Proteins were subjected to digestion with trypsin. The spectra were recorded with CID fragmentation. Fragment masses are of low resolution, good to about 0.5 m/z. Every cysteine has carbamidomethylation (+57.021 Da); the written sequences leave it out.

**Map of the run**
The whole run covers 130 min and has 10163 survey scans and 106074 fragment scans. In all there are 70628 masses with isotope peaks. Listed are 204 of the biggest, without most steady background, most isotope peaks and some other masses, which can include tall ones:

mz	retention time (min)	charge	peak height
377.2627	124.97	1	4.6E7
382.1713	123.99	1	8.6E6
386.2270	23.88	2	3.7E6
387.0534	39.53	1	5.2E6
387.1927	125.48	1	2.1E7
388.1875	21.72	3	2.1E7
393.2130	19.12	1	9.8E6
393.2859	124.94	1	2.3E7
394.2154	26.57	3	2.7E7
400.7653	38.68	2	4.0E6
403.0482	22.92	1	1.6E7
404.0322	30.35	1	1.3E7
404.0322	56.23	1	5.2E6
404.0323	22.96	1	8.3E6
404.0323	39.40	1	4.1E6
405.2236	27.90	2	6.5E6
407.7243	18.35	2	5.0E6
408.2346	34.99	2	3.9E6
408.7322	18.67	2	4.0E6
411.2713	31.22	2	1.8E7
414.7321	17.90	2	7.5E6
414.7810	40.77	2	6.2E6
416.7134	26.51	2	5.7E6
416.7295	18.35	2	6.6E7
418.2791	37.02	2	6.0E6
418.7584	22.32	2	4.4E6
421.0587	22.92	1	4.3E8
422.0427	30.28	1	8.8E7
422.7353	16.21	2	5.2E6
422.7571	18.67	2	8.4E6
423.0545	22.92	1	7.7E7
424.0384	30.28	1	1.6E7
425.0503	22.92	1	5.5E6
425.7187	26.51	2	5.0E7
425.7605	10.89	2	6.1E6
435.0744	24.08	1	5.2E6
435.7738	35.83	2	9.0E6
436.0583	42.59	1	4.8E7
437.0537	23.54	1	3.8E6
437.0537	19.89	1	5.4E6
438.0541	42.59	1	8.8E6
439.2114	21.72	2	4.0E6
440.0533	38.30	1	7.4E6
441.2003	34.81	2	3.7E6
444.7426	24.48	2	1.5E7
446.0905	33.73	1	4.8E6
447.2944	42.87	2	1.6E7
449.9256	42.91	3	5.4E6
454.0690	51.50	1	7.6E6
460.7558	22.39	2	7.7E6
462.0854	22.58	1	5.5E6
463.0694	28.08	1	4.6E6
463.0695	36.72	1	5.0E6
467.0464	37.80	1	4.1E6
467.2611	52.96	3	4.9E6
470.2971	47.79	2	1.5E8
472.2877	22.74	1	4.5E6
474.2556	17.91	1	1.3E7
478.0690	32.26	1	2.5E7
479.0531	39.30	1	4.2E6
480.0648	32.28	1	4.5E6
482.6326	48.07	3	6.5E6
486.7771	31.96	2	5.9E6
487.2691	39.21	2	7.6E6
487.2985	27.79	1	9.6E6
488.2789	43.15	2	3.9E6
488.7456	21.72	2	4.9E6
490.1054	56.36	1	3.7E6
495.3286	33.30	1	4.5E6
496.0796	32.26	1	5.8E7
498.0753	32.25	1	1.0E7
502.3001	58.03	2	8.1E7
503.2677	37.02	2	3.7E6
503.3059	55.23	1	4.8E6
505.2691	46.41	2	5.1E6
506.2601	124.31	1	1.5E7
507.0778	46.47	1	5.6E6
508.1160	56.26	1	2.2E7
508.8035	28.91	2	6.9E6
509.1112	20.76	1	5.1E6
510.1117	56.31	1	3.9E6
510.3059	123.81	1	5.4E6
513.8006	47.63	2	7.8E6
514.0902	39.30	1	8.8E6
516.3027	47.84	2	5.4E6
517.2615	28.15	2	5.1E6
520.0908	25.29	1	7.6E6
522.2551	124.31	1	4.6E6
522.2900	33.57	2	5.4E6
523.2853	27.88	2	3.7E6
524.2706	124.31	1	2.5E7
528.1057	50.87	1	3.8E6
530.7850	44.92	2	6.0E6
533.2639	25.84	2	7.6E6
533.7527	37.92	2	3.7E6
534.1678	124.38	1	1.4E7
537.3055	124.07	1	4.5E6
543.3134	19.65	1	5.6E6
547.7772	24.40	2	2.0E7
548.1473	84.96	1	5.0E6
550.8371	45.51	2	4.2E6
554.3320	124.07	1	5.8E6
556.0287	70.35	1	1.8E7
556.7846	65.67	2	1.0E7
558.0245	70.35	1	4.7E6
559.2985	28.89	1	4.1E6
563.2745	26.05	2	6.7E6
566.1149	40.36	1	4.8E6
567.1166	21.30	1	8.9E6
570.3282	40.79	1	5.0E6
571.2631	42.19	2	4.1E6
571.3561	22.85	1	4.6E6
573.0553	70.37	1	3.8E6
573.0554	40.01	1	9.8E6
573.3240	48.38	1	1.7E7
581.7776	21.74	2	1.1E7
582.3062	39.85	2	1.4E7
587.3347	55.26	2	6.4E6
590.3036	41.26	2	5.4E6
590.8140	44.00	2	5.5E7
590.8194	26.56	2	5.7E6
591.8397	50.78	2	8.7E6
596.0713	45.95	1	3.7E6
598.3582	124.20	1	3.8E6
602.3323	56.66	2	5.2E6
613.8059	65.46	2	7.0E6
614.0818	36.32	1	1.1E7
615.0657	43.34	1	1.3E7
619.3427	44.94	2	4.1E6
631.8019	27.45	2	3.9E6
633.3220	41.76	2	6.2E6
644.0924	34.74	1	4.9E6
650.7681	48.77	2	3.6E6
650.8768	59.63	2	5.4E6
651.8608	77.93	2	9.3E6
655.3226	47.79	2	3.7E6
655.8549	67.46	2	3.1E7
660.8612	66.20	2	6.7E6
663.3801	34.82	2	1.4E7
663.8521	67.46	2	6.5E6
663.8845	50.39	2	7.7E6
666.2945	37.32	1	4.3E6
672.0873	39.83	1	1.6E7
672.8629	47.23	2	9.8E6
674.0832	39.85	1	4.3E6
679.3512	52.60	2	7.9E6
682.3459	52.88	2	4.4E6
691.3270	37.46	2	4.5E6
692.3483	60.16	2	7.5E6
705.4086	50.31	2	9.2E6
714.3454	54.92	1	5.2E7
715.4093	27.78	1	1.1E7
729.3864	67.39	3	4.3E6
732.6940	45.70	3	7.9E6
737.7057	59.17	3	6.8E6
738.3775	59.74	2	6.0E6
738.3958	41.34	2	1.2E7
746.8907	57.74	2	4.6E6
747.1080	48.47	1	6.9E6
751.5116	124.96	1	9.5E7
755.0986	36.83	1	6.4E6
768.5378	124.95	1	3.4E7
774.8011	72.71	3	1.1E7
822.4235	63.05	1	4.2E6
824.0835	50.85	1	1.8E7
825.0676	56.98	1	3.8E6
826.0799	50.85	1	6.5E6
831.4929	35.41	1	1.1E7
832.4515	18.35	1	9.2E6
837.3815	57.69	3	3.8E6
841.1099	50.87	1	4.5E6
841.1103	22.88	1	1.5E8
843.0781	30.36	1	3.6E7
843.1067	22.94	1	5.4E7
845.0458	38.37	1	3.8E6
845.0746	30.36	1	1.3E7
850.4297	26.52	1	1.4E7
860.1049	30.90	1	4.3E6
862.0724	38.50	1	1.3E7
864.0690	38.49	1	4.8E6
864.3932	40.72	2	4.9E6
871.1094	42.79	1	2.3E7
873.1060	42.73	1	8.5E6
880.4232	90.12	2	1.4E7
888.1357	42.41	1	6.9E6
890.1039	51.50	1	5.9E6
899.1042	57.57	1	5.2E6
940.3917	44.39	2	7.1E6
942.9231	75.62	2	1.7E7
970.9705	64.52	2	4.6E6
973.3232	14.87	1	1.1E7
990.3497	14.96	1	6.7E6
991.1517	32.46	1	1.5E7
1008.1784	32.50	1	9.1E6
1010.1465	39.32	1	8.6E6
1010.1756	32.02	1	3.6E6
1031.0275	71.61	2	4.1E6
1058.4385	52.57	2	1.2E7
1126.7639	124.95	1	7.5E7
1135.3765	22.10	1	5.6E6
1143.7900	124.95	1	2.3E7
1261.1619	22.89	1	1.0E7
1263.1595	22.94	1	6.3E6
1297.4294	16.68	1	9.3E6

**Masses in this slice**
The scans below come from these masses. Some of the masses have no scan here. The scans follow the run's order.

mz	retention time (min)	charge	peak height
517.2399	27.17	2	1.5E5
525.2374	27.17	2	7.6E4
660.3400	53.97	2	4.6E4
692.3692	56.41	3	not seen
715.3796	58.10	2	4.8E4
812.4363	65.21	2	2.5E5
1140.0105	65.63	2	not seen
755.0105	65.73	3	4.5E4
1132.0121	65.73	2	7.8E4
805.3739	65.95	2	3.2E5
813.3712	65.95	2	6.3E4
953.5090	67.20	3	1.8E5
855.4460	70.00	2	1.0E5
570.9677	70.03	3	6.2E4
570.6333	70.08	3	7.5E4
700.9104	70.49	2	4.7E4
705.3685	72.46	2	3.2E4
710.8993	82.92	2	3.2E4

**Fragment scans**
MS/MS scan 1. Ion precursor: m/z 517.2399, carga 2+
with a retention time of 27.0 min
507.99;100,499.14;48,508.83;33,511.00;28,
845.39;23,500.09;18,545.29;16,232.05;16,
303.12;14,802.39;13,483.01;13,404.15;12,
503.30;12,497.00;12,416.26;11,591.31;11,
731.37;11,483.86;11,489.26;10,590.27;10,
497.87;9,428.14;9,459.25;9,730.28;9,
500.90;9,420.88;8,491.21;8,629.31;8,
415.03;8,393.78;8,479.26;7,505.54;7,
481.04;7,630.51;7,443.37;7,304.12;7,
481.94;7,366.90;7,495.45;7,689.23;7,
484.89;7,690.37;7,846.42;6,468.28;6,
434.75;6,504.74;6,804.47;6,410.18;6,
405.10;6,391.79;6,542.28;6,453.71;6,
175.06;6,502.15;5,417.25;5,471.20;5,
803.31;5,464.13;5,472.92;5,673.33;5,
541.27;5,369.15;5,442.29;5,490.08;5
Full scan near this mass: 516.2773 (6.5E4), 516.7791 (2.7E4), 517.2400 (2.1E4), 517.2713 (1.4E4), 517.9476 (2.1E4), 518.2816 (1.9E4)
Proposed sequence: GMDGQELAGR (99%)
Marked peaks: 507.99: precursor-H2O++ | 845.39: y8 | 545.29: y5 | 232.05: y2 | 303.12: y3 | 802.39: b8 | 416.26: y4 | 731.37: b7 | 489.26: b5 | 730.28: y7 | 846.42: y8 isotope | 175.06: y1 | 471.20: b5-H2O | 803.31: b8 isotope | 673.33: y6

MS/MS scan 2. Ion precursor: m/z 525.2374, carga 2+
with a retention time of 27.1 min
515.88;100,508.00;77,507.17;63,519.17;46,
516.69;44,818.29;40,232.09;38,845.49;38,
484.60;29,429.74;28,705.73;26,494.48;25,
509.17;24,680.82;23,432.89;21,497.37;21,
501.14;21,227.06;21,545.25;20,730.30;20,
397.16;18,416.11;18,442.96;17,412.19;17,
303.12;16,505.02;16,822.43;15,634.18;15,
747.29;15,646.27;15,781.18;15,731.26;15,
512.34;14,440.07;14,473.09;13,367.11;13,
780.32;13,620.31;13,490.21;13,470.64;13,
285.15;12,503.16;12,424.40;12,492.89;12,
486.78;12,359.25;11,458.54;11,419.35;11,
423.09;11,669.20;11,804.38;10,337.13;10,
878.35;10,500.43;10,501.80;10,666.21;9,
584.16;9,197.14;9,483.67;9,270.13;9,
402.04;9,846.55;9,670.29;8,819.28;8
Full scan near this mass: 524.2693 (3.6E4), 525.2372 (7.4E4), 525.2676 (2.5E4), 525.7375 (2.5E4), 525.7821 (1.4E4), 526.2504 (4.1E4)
Compared with scan 1, this peptide measures about 15.99 Da heavier. Shared peaks include scan 1's y2, y3, y4, y5, y7 and y8. Shifted by that mass: that scan's b7 to 747.29, b8 to 818.29.
Proposed sequence: GM[Oxidation]DGQELAGR (99%)
Marked peaks: 515.88: precursor-H2O++ | 818.29: b8 | 232.09: y2 | 845.49: y8 | 545.25: y5 | 730.30: y7 | 416.11: y4 | 303.12: y3 | 634.18: b6 | 747.29: b7 | 285.15: y3-H2O | 337.13: y6++ | 846.55: y8 isotope | 819.28: b8 isotope

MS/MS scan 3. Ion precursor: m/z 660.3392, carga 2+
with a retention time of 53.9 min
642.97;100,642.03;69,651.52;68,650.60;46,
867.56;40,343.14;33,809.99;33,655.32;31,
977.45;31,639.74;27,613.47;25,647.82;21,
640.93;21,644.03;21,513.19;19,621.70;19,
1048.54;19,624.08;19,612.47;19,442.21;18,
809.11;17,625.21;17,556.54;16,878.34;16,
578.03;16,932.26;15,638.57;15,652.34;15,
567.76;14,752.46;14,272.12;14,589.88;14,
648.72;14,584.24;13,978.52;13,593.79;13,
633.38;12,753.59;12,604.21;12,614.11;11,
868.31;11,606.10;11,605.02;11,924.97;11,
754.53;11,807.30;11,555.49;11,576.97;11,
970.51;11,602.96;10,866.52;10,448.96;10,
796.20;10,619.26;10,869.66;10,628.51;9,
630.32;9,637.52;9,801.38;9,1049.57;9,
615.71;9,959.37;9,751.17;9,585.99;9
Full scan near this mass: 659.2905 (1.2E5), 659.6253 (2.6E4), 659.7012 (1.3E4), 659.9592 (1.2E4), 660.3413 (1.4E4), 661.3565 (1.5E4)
Proposed sequence: WYDTVAAAVAPR (99%)
Marked peaks: 651.52: precursor-H2O++ | 343.14: y3 | 655.32: y7 | 977.45: b9 | 513.19: y5 | 1048.54: b10 | 442.21: y4 | 878.34: b8 | 272.12: y2 | 584.24: y6 | 978.52: b9 isotope | 807.30: b7 | 970.51: y10 | 1049.57: b10 isotope | 959.37: b9-H2O

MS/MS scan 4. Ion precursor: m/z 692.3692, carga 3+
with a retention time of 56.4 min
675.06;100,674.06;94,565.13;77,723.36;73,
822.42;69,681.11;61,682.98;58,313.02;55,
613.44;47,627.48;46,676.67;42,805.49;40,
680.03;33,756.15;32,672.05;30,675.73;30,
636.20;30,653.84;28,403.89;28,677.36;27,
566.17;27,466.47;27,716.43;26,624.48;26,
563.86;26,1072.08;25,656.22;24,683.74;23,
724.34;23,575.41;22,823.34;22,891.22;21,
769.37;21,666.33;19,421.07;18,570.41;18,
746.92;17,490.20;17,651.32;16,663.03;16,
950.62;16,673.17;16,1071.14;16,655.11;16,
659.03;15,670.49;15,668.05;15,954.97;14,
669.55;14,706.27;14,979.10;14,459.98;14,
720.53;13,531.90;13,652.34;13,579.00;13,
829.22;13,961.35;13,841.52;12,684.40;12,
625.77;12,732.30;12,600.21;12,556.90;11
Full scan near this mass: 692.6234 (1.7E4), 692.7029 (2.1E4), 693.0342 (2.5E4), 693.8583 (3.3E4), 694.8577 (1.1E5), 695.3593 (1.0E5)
Proposed sequence: LKEVEAVCNPIVSAVYQR (99%)
Marked peaks: 565.13: y4 | 723.36: y6 | 822.42: y7 | 627.48: b11++ | 676.67: b12++ | 805.49: b15++ | 756.15: b14++ | 636.20: y5 | 653.84: y11++ | 566.17: y4 isotope | 724.34: y6 isotope | 823.34: y7 isotope | 769.37: b7 | 670.49: b6 | 720.53: b13++

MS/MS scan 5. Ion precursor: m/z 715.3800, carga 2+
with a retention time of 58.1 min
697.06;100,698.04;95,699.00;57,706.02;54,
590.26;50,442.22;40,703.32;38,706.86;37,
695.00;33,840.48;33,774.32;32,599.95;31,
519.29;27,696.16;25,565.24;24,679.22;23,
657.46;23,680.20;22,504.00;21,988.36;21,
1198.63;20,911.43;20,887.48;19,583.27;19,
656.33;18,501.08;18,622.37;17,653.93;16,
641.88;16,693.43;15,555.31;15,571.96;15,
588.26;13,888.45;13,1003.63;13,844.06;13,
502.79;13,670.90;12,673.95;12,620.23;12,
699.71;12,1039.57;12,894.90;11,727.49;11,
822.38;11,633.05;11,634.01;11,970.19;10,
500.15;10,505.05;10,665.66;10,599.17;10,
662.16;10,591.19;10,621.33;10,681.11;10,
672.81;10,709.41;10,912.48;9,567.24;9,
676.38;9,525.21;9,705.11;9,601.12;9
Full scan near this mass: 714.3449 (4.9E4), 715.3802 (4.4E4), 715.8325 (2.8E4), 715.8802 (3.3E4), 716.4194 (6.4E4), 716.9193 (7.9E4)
Proposed sequence: TAAEGLLAIAQDEK (99%)
Marked peaks: 706.02: precursor-H2O++ | 590.26: y5 | 703.32: y6 | 840.48: b9 | 774.32: y7 | 519.29: y4 | 911.43: b10 | 887.48: y8 | 656.33: b7 | 888.45: y8 isotope | 1039.57: b11 | 727.49: b8 | 822.38: b9-H2O | 591.19: y5 isotope | 709.41: b8-H2O | 912.48: b10 isotope | 525.21: b6-H2O

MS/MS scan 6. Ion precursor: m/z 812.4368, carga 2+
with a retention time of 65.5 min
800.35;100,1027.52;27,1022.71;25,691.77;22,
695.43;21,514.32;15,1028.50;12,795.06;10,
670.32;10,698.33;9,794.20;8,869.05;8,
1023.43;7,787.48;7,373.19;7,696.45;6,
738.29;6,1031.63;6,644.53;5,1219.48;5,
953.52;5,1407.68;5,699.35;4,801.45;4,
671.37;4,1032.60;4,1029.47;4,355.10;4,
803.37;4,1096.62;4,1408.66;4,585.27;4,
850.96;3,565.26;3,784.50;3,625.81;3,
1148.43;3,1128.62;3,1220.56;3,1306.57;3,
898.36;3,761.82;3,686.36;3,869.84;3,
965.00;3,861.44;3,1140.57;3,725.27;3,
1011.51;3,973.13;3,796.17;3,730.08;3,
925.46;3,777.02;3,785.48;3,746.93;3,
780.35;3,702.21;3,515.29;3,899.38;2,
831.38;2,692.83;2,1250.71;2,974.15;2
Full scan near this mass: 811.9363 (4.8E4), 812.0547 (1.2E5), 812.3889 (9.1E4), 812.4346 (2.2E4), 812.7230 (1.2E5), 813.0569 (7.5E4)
Proposed sequence: ALGQLELDLPEAPEK with an M+1 precursor (60%) or anything else (40%)
Marked peaks: 1022.71: a10 | 691.77: y12++ | 670.32: y6 | 373.19: y3 | 953.52: b9 | 671.37: y6 isotope | 355.10: y3-H2O | 898.36: y8 | 1140.57: y10 | 725.27: b7 | 1011.51: y9 | 1250.71: b12

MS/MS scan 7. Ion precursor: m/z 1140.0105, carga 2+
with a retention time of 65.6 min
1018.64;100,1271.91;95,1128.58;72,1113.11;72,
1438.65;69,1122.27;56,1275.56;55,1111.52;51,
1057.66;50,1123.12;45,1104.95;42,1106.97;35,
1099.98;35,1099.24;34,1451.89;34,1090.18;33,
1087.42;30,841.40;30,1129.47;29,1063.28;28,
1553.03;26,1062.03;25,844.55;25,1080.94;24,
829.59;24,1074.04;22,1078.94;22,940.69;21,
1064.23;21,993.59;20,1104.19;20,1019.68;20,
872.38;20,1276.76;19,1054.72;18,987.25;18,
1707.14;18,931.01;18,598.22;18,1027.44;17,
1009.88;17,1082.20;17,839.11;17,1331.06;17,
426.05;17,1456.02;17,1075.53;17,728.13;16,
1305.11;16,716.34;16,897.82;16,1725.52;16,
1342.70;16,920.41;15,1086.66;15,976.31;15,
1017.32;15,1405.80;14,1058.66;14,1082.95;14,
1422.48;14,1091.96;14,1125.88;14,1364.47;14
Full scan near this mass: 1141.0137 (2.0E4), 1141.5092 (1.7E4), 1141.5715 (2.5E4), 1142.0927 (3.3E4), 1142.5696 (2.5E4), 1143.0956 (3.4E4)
Proposed sequence: NEPEEELYM[Oxidation]PDTVDVVGGNR (90%)
Marked peaks: 1018.64: y18++ | 1128.58: y11 | 1438.65: y13 | 1275.56: y12 | 841.40: b7 | 1129.47: y11 isotope | 987.25: b8-NH3 | 728.13: b6 | 716.34: y7 | 976.31: a8 | 1082.95: y19++

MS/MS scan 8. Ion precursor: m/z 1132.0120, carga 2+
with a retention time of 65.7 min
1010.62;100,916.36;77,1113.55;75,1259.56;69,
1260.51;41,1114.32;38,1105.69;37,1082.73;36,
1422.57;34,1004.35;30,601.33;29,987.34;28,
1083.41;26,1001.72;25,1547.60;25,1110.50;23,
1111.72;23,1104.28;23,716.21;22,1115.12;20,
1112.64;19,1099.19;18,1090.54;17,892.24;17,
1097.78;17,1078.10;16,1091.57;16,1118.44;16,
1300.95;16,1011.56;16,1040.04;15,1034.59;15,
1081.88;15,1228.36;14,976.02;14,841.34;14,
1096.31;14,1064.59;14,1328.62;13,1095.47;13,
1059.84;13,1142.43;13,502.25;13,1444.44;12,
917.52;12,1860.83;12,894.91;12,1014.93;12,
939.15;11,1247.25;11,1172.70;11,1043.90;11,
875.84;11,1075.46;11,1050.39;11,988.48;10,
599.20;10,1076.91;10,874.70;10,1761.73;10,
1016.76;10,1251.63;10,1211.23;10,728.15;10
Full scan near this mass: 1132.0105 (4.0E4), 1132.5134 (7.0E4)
Relative to scan 7, this peptide measures about 16.00 Da lighter. Shared peaks include that scan's b6, b7 and y7. Shifted by that mass, divided by the ion's charge: that scan's y12 to 1259.56, y13 to 1422.57, y18++ to 1010.62.
Proposed sequence: NEPEEELYMPDTVDVVGGNR (99%)
Marked peaks: 1010.62: y18++ | 916.36: y9 | 1259.56: y12 | 1260.51: y12 isotope | 1422.57: y13 | 1004.35: b8 | 601.33: y6 | 987.34: b8-NH3 | 1547.60: b13 | 1110.50: y11-H2O | 716.21: y7 | 1118.44: b9-NH3 | 841.34: b7 | 502.25: y5 | 917.52: y9 isotope | 1860.83: b16 | 988.48: b8-NH3 isotope | 599.20: b5 | 1761.73: b15 | 728.15: b6

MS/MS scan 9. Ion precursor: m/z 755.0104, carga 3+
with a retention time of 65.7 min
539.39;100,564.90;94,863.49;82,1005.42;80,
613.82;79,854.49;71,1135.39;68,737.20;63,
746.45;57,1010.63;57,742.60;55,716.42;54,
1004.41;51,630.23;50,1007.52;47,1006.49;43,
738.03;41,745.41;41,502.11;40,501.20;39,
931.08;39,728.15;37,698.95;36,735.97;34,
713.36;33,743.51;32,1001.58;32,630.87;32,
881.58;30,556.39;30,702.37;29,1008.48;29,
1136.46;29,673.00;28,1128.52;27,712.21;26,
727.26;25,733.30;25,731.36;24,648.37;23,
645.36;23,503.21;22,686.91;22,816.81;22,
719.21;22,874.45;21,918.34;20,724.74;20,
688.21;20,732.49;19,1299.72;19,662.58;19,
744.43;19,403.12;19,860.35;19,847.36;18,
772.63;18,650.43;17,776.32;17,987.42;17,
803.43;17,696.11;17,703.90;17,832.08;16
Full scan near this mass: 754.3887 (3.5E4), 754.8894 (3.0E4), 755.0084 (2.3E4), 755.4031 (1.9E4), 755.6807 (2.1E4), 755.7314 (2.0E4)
The same neutral mass as scan 8, in a different charge state and at about the same time. The peaks in common include that scan's b6, b8, y5, y7 and y18++.
Proposed sequence: NEPEEELYMPDTVDVVGGNR (90%)
Marked peaks: 564.90: y11++ | 1135.39: b9 | 1010.63: y18++ | 716.42: y7 | 1004.41: b8 | 630.23: y12++ | 502.11: y5 | 931.08: b16++ | 728.15: b6 | 881.58: b15++ | 1136.46: b9 isotope | 1128.52: y11 | 712.21: y13++ | 724.74: b12++ | 403.12: y4 | 987.42: b8-NH3 | 832.08: b14++

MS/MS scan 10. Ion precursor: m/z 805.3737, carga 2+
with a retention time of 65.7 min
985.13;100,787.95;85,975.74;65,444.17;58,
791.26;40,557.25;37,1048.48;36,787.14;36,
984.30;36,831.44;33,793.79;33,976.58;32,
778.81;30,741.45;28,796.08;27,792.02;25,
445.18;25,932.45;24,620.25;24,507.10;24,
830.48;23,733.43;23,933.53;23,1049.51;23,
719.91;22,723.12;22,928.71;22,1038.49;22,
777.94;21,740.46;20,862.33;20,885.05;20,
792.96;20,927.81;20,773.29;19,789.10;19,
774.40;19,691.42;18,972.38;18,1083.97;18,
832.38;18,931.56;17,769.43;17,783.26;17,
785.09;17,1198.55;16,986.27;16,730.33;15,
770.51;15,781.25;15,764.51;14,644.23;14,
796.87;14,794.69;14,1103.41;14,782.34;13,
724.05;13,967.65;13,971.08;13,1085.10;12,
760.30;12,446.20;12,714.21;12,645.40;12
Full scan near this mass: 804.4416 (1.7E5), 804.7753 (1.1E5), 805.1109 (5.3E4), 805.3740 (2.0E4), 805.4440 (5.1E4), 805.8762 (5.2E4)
Proposed sequence: ETTTEWELLNDMK (90%)
Marked peaks: 1048.48: y8 | 620.25: y5 | 507.10: y4 | 733.43: y6 | 1049.51: y8 isotope | 862.33: y7 | 972.38: b8-H2O | 730.33: b6-H2O | 1103.41: b9

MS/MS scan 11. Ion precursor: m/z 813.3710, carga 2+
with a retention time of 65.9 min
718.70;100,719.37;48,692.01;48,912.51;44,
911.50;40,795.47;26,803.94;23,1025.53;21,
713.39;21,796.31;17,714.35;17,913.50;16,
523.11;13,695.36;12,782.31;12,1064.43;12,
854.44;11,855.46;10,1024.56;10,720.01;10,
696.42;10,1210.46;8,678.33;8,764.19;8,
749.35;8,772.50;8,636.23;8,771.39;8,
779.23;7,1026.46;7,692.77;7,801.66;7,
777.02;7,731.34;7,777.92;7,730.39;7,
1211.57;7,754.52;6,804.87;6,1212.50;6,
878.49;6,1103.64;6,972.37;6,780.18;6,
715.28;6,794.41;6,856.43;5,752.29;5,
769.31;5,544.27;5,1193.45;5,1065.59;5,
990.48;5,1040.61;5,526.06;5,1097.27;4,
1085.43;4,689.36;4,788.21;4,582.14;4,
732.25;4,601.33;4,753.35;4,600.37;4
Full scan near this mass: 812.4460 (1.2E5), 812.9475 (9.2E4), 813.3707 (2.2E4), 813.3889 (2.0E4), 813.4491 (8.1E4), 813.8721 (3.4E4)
Relative to scan 10, this peptide measures about 15.99 Da heavier. The peaks in common include that scan's b9. Shifted by that mass: that scan's y4 to 523.11, y5 to 636.23, y6 to 749.35, y7 to 878.49, y8 to 1064.43.
Proposed sequence: ETTTEWELLNDM[Oxidation]K (90%)
Marked peaks: 523.11: y4 | 1064.43: y8 | 749.35: y6 | 636.23: y5 | 731.34: y6-H2O | 730.39: b6-H2O | 878.49: y7 | 1103.64: b9 | 972.37: b8-H2O | 544.27: b5-H2O | 1193.45: y9 | 1065.59: y8 isotope | 990.48: b8 | 1085.43: b9-H2O

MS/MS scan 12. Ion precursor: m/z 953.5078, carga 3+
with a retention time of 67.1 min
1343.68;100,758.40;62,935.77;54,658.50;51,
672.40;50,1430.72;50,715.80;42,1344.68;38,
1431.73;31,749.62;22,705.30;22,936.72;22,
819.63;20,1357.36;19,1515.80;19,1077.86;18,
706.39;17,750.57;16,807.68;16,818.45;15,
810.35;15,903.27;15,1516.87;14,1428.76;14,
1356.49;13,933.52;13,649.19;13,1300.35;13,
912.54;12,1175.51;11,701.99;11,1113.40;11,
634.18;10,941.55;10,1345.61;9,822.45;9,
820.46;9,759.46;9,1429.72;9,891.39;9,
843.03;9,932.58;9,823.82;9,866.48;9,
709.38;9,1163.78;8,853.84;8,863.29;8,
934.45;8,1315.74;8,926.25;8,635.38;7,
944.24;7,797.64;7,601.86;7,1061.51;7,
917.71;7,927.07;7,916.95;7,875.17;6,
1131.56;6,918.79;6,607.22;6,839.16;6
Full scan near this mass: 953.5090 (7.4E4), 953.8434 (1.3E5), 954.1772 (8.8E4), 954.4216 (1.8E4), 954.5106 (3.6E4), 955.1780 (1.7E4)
Proposed sequence: TYVDKPNSIILAISPANQDIATSDAIK (99%)
Marked peaks: 1343.68: y13 | 758.40: b14++ | 658.50: b12++ | 672.40: y13++ | 1430.72: y14 | 715.80: y14++ | 1344.68: y13 isotope | 1431.73: y14 isotope | 749.62: b14-H2O++ | 705.30: y7 | 1515.80: b14 | 1077.86: b20++ or y21++ | 818.45: y8 | 1516.87: b14 isotope | 1428.76: b13 | 933.52: y9 | 1300.35: b25++ | 1175.51: y11 | 1113.40: b21++ | 634.18: y6 | 1429.72: b13 isotope | 1163.78: b22++ | 934.45: y9 isotope | 1315.74: b12 | 1061.51: y10 | 1131.56: b10 | 607.22: b5

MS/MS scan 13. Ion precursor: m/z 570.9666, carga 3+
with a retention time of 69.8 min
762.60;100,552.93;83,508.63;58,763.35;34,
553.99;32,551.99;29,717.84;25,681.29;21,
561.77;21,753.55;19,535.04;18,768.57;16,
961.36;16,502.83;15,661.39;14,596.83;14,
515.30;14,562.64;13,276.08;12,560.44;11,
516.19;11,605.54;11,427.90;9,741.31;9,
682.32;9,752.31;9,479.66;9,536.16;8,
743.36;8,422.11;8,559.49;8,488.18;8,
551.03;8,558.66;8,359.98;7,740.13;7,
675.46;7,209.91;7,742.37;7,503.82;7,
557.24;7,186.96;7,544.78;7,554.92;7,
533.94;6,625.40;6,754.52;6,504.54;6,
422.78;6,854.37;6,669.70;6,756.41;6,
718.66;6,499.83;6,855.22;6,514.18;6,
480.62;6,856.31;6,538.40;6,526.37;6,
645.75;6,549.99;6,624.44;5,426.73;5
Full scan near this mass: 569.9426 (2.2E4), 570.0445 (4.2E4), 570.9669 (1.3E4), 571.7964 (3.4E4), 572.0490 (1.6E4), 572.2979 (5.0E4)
Proposed sequence: SVPANAATFVAYEITR with an M+1 precursor (90%)
Marked peaks: 762.60: y14++ | 717.84: b14++ | 681.29: y5 | 753.55: y14-H2O++ | 768.57: b15++ | 661.39: b13++ | 596.83: b12++ | 515.30: b11++ | 276.08: y2 | 682.32: y5 isotope | 752.31: y6 | 479.66: b10++ | 186.96: b2 | 499.83: y8++

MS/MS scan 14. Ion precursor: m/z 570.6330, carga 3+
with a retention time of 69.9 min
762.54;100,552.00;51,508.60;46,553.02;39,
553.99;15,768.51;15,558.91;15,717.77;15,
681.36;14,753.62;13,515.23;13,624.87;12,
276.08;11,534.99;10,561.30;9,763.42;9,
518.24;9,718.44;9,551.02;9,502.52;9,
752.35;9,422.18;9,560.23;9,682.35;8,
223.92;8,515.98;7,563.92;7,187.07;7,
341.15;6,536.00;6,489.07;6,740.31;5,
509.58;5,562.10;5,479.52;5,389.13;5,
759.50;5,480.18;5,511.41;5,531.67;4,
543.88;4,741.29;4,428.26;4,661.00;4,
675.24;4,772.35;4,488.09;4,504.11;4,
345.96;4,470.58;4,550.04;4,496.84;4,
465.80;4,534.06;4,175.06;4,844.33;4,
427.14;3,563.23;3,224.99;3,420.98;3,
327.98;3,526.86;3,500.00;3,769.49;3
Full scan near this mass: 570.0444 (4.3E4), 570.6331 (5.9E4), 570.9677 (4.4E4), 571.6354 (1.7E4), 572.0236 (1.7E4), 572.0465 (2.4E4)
Proposed sequence: SVPANAATFVAYEITR (99%)
Marked peaks: 762.54: y14++ | 768.51: b15++ | 717.77: b14++ | 681.36: y5 | 515.23: b11++ | 276.08: y2 | 518.24: y4 | 752.35: y6 | 187.07: b2 | 389.13: y3 | 175.06: y1

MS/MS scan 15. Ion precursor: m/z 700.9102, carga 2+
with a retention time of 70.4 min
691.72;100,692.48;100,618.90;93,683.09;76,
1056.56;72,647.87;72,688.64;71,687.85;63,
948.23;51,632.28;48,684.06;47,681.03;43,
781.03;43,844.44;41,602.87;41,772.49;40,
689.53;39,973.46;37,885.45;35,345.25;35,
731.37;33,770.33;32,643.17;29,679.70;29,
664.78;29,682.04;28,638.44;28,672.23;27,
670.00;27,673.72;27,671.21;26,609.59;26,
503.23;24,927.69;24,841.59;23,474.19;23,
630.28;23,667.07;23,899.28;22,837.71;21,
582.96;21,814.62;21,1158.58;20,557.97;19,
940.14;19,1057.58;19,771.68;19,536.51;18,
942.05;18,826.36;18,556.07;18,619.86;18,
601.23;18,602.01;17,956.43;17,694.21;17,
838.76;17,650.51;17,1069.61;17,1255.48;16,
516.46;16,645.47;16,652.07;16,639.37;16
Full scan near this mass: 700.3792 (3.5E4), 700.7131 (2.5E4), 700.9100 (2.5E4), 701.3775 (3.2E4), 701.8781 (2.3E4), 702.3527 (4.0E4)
Proposed sequence: ALFIALNAIETPK (99%)
Marked peaks: 691.72: precursor-H2O++ | 1056.56: b10 | 772.49: y7 | 885.45: y8 | 345.25: y3 | 927.69: b9 | 474.19: y4 | 814.62: b8 | 1057.58: b10 isotope | 956.43: y9 | 1069.61: y10 | 516.46: b5

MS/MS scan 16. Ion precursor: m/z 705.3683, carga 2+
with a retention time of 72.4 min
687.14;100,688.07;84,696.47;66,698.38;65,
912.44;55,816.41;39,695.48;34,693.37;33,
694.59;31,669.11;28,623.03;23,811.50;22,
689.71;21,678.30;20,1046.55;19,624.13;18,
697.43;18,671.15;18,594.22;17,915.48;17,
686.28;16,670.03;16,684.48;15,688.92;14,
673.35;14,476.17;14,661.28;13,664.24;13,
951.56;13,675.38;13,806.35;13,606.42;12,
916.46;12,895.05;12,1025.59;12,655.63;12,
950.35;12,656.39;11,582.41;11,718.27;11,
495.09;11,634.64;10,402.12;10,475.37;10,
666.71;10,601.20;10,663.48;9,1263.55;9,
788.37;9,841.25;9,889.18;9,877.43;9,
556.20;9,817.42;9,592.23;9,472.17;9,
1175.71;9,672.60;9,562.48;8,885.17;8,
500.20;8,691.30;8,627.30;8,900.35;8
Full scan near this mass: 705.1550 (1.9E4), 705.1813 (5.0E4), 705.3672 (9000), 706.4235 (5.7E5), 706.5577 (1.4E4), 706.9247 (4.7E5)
Proposed sequence: YAEMVTEAIAALK (99%)
Marked peaks: 696.47: precursor-H2O++ | 698.38: y7-NH3 | 816.41: y8 | 1046.55: y10 | 594.22: b5 | 915.48: y9 | 806.35: b7-H2O | 916.46: y9 isotope | 495.09: b4 | 402.12: y4 | 1263.55: b12 | 877.43: b8-H2O | 817.42: y8 isotope | 1175.71: y11

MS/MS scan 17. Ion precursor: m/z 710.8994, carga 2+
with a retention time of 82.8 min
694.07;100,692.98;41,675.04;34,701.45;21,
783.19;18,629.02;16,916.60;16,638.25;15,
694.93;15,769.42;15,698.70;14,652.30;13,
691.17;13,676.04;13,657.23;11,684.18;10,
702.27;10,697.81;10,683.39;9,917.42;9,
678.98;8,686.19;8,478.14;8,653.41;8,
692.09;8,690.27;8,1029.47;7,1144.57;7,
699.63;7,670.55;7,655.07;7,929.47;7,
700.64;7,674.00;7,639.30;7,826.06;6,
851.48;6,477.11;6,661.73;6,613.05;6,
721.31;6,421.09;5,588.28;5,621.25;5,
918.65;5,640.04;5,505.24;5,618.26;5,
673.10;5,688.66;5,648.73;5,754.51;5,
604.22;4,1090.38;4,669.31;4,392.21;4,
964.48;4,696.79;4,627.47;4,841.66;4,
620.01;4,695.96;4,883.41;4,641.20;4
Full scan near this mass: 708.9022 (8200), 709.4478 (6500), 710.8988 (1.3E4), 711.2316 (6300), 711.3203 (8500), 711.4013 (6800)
Proposed sequence: YLDIFMPPLIAK (99%)
Marked peaks: 783.19: b6 | 916.60: y8 | 638.25: y6 | 769.42: y7 | 652.30: b5 | 917.42: y8 isotope | 1029.47: y9 | 1144.57: y10 | 639.30: y6 isotope | 505.24: b4 | 1090.38: b9 | 392.21: b3

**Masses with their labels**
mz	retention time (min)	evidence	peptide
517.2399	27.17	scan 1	GMDGQELAGR
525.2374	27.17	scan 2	GM[Oxidation]DGQELAGR
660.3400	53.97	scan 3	WYDTVAAAVAPR
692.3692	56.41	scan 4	LKEVEAVCNPIVSAVYQR
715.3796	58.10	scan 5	TAAEGLLAIAQDEK
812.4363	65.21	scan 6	ALGQLELDLPEAPEK with an M+1 precursor (uncertain)
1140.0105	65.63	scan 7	NEPEEELYM[Oxidation]PDTVDVVGGNR
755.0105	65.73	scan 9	NEPEEELYMPDTVDVVGGNR
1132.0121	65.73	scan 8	NEPEEELYMPDTVDVVGGNR
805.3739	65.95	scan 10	ETTTEWELLNDMK
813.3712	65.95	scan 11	ETTTEWELLNDM[Oxidation]K
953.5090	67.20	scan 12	TYVDKPNSIILAISPANQDIATSDAIK
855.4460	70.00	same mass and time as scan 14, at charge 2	SVPANAATFVAYEITR
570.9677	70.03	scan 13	SVPANAATFVAYEITR with an M+1 precursor
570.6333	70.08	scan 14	SVPANAATFVAYEITR
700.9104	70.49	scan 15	ALFIALNAIETPK
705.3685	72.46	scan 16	YAEMVTEAIAALK
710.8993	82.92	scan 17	YLDIFMPPLIAK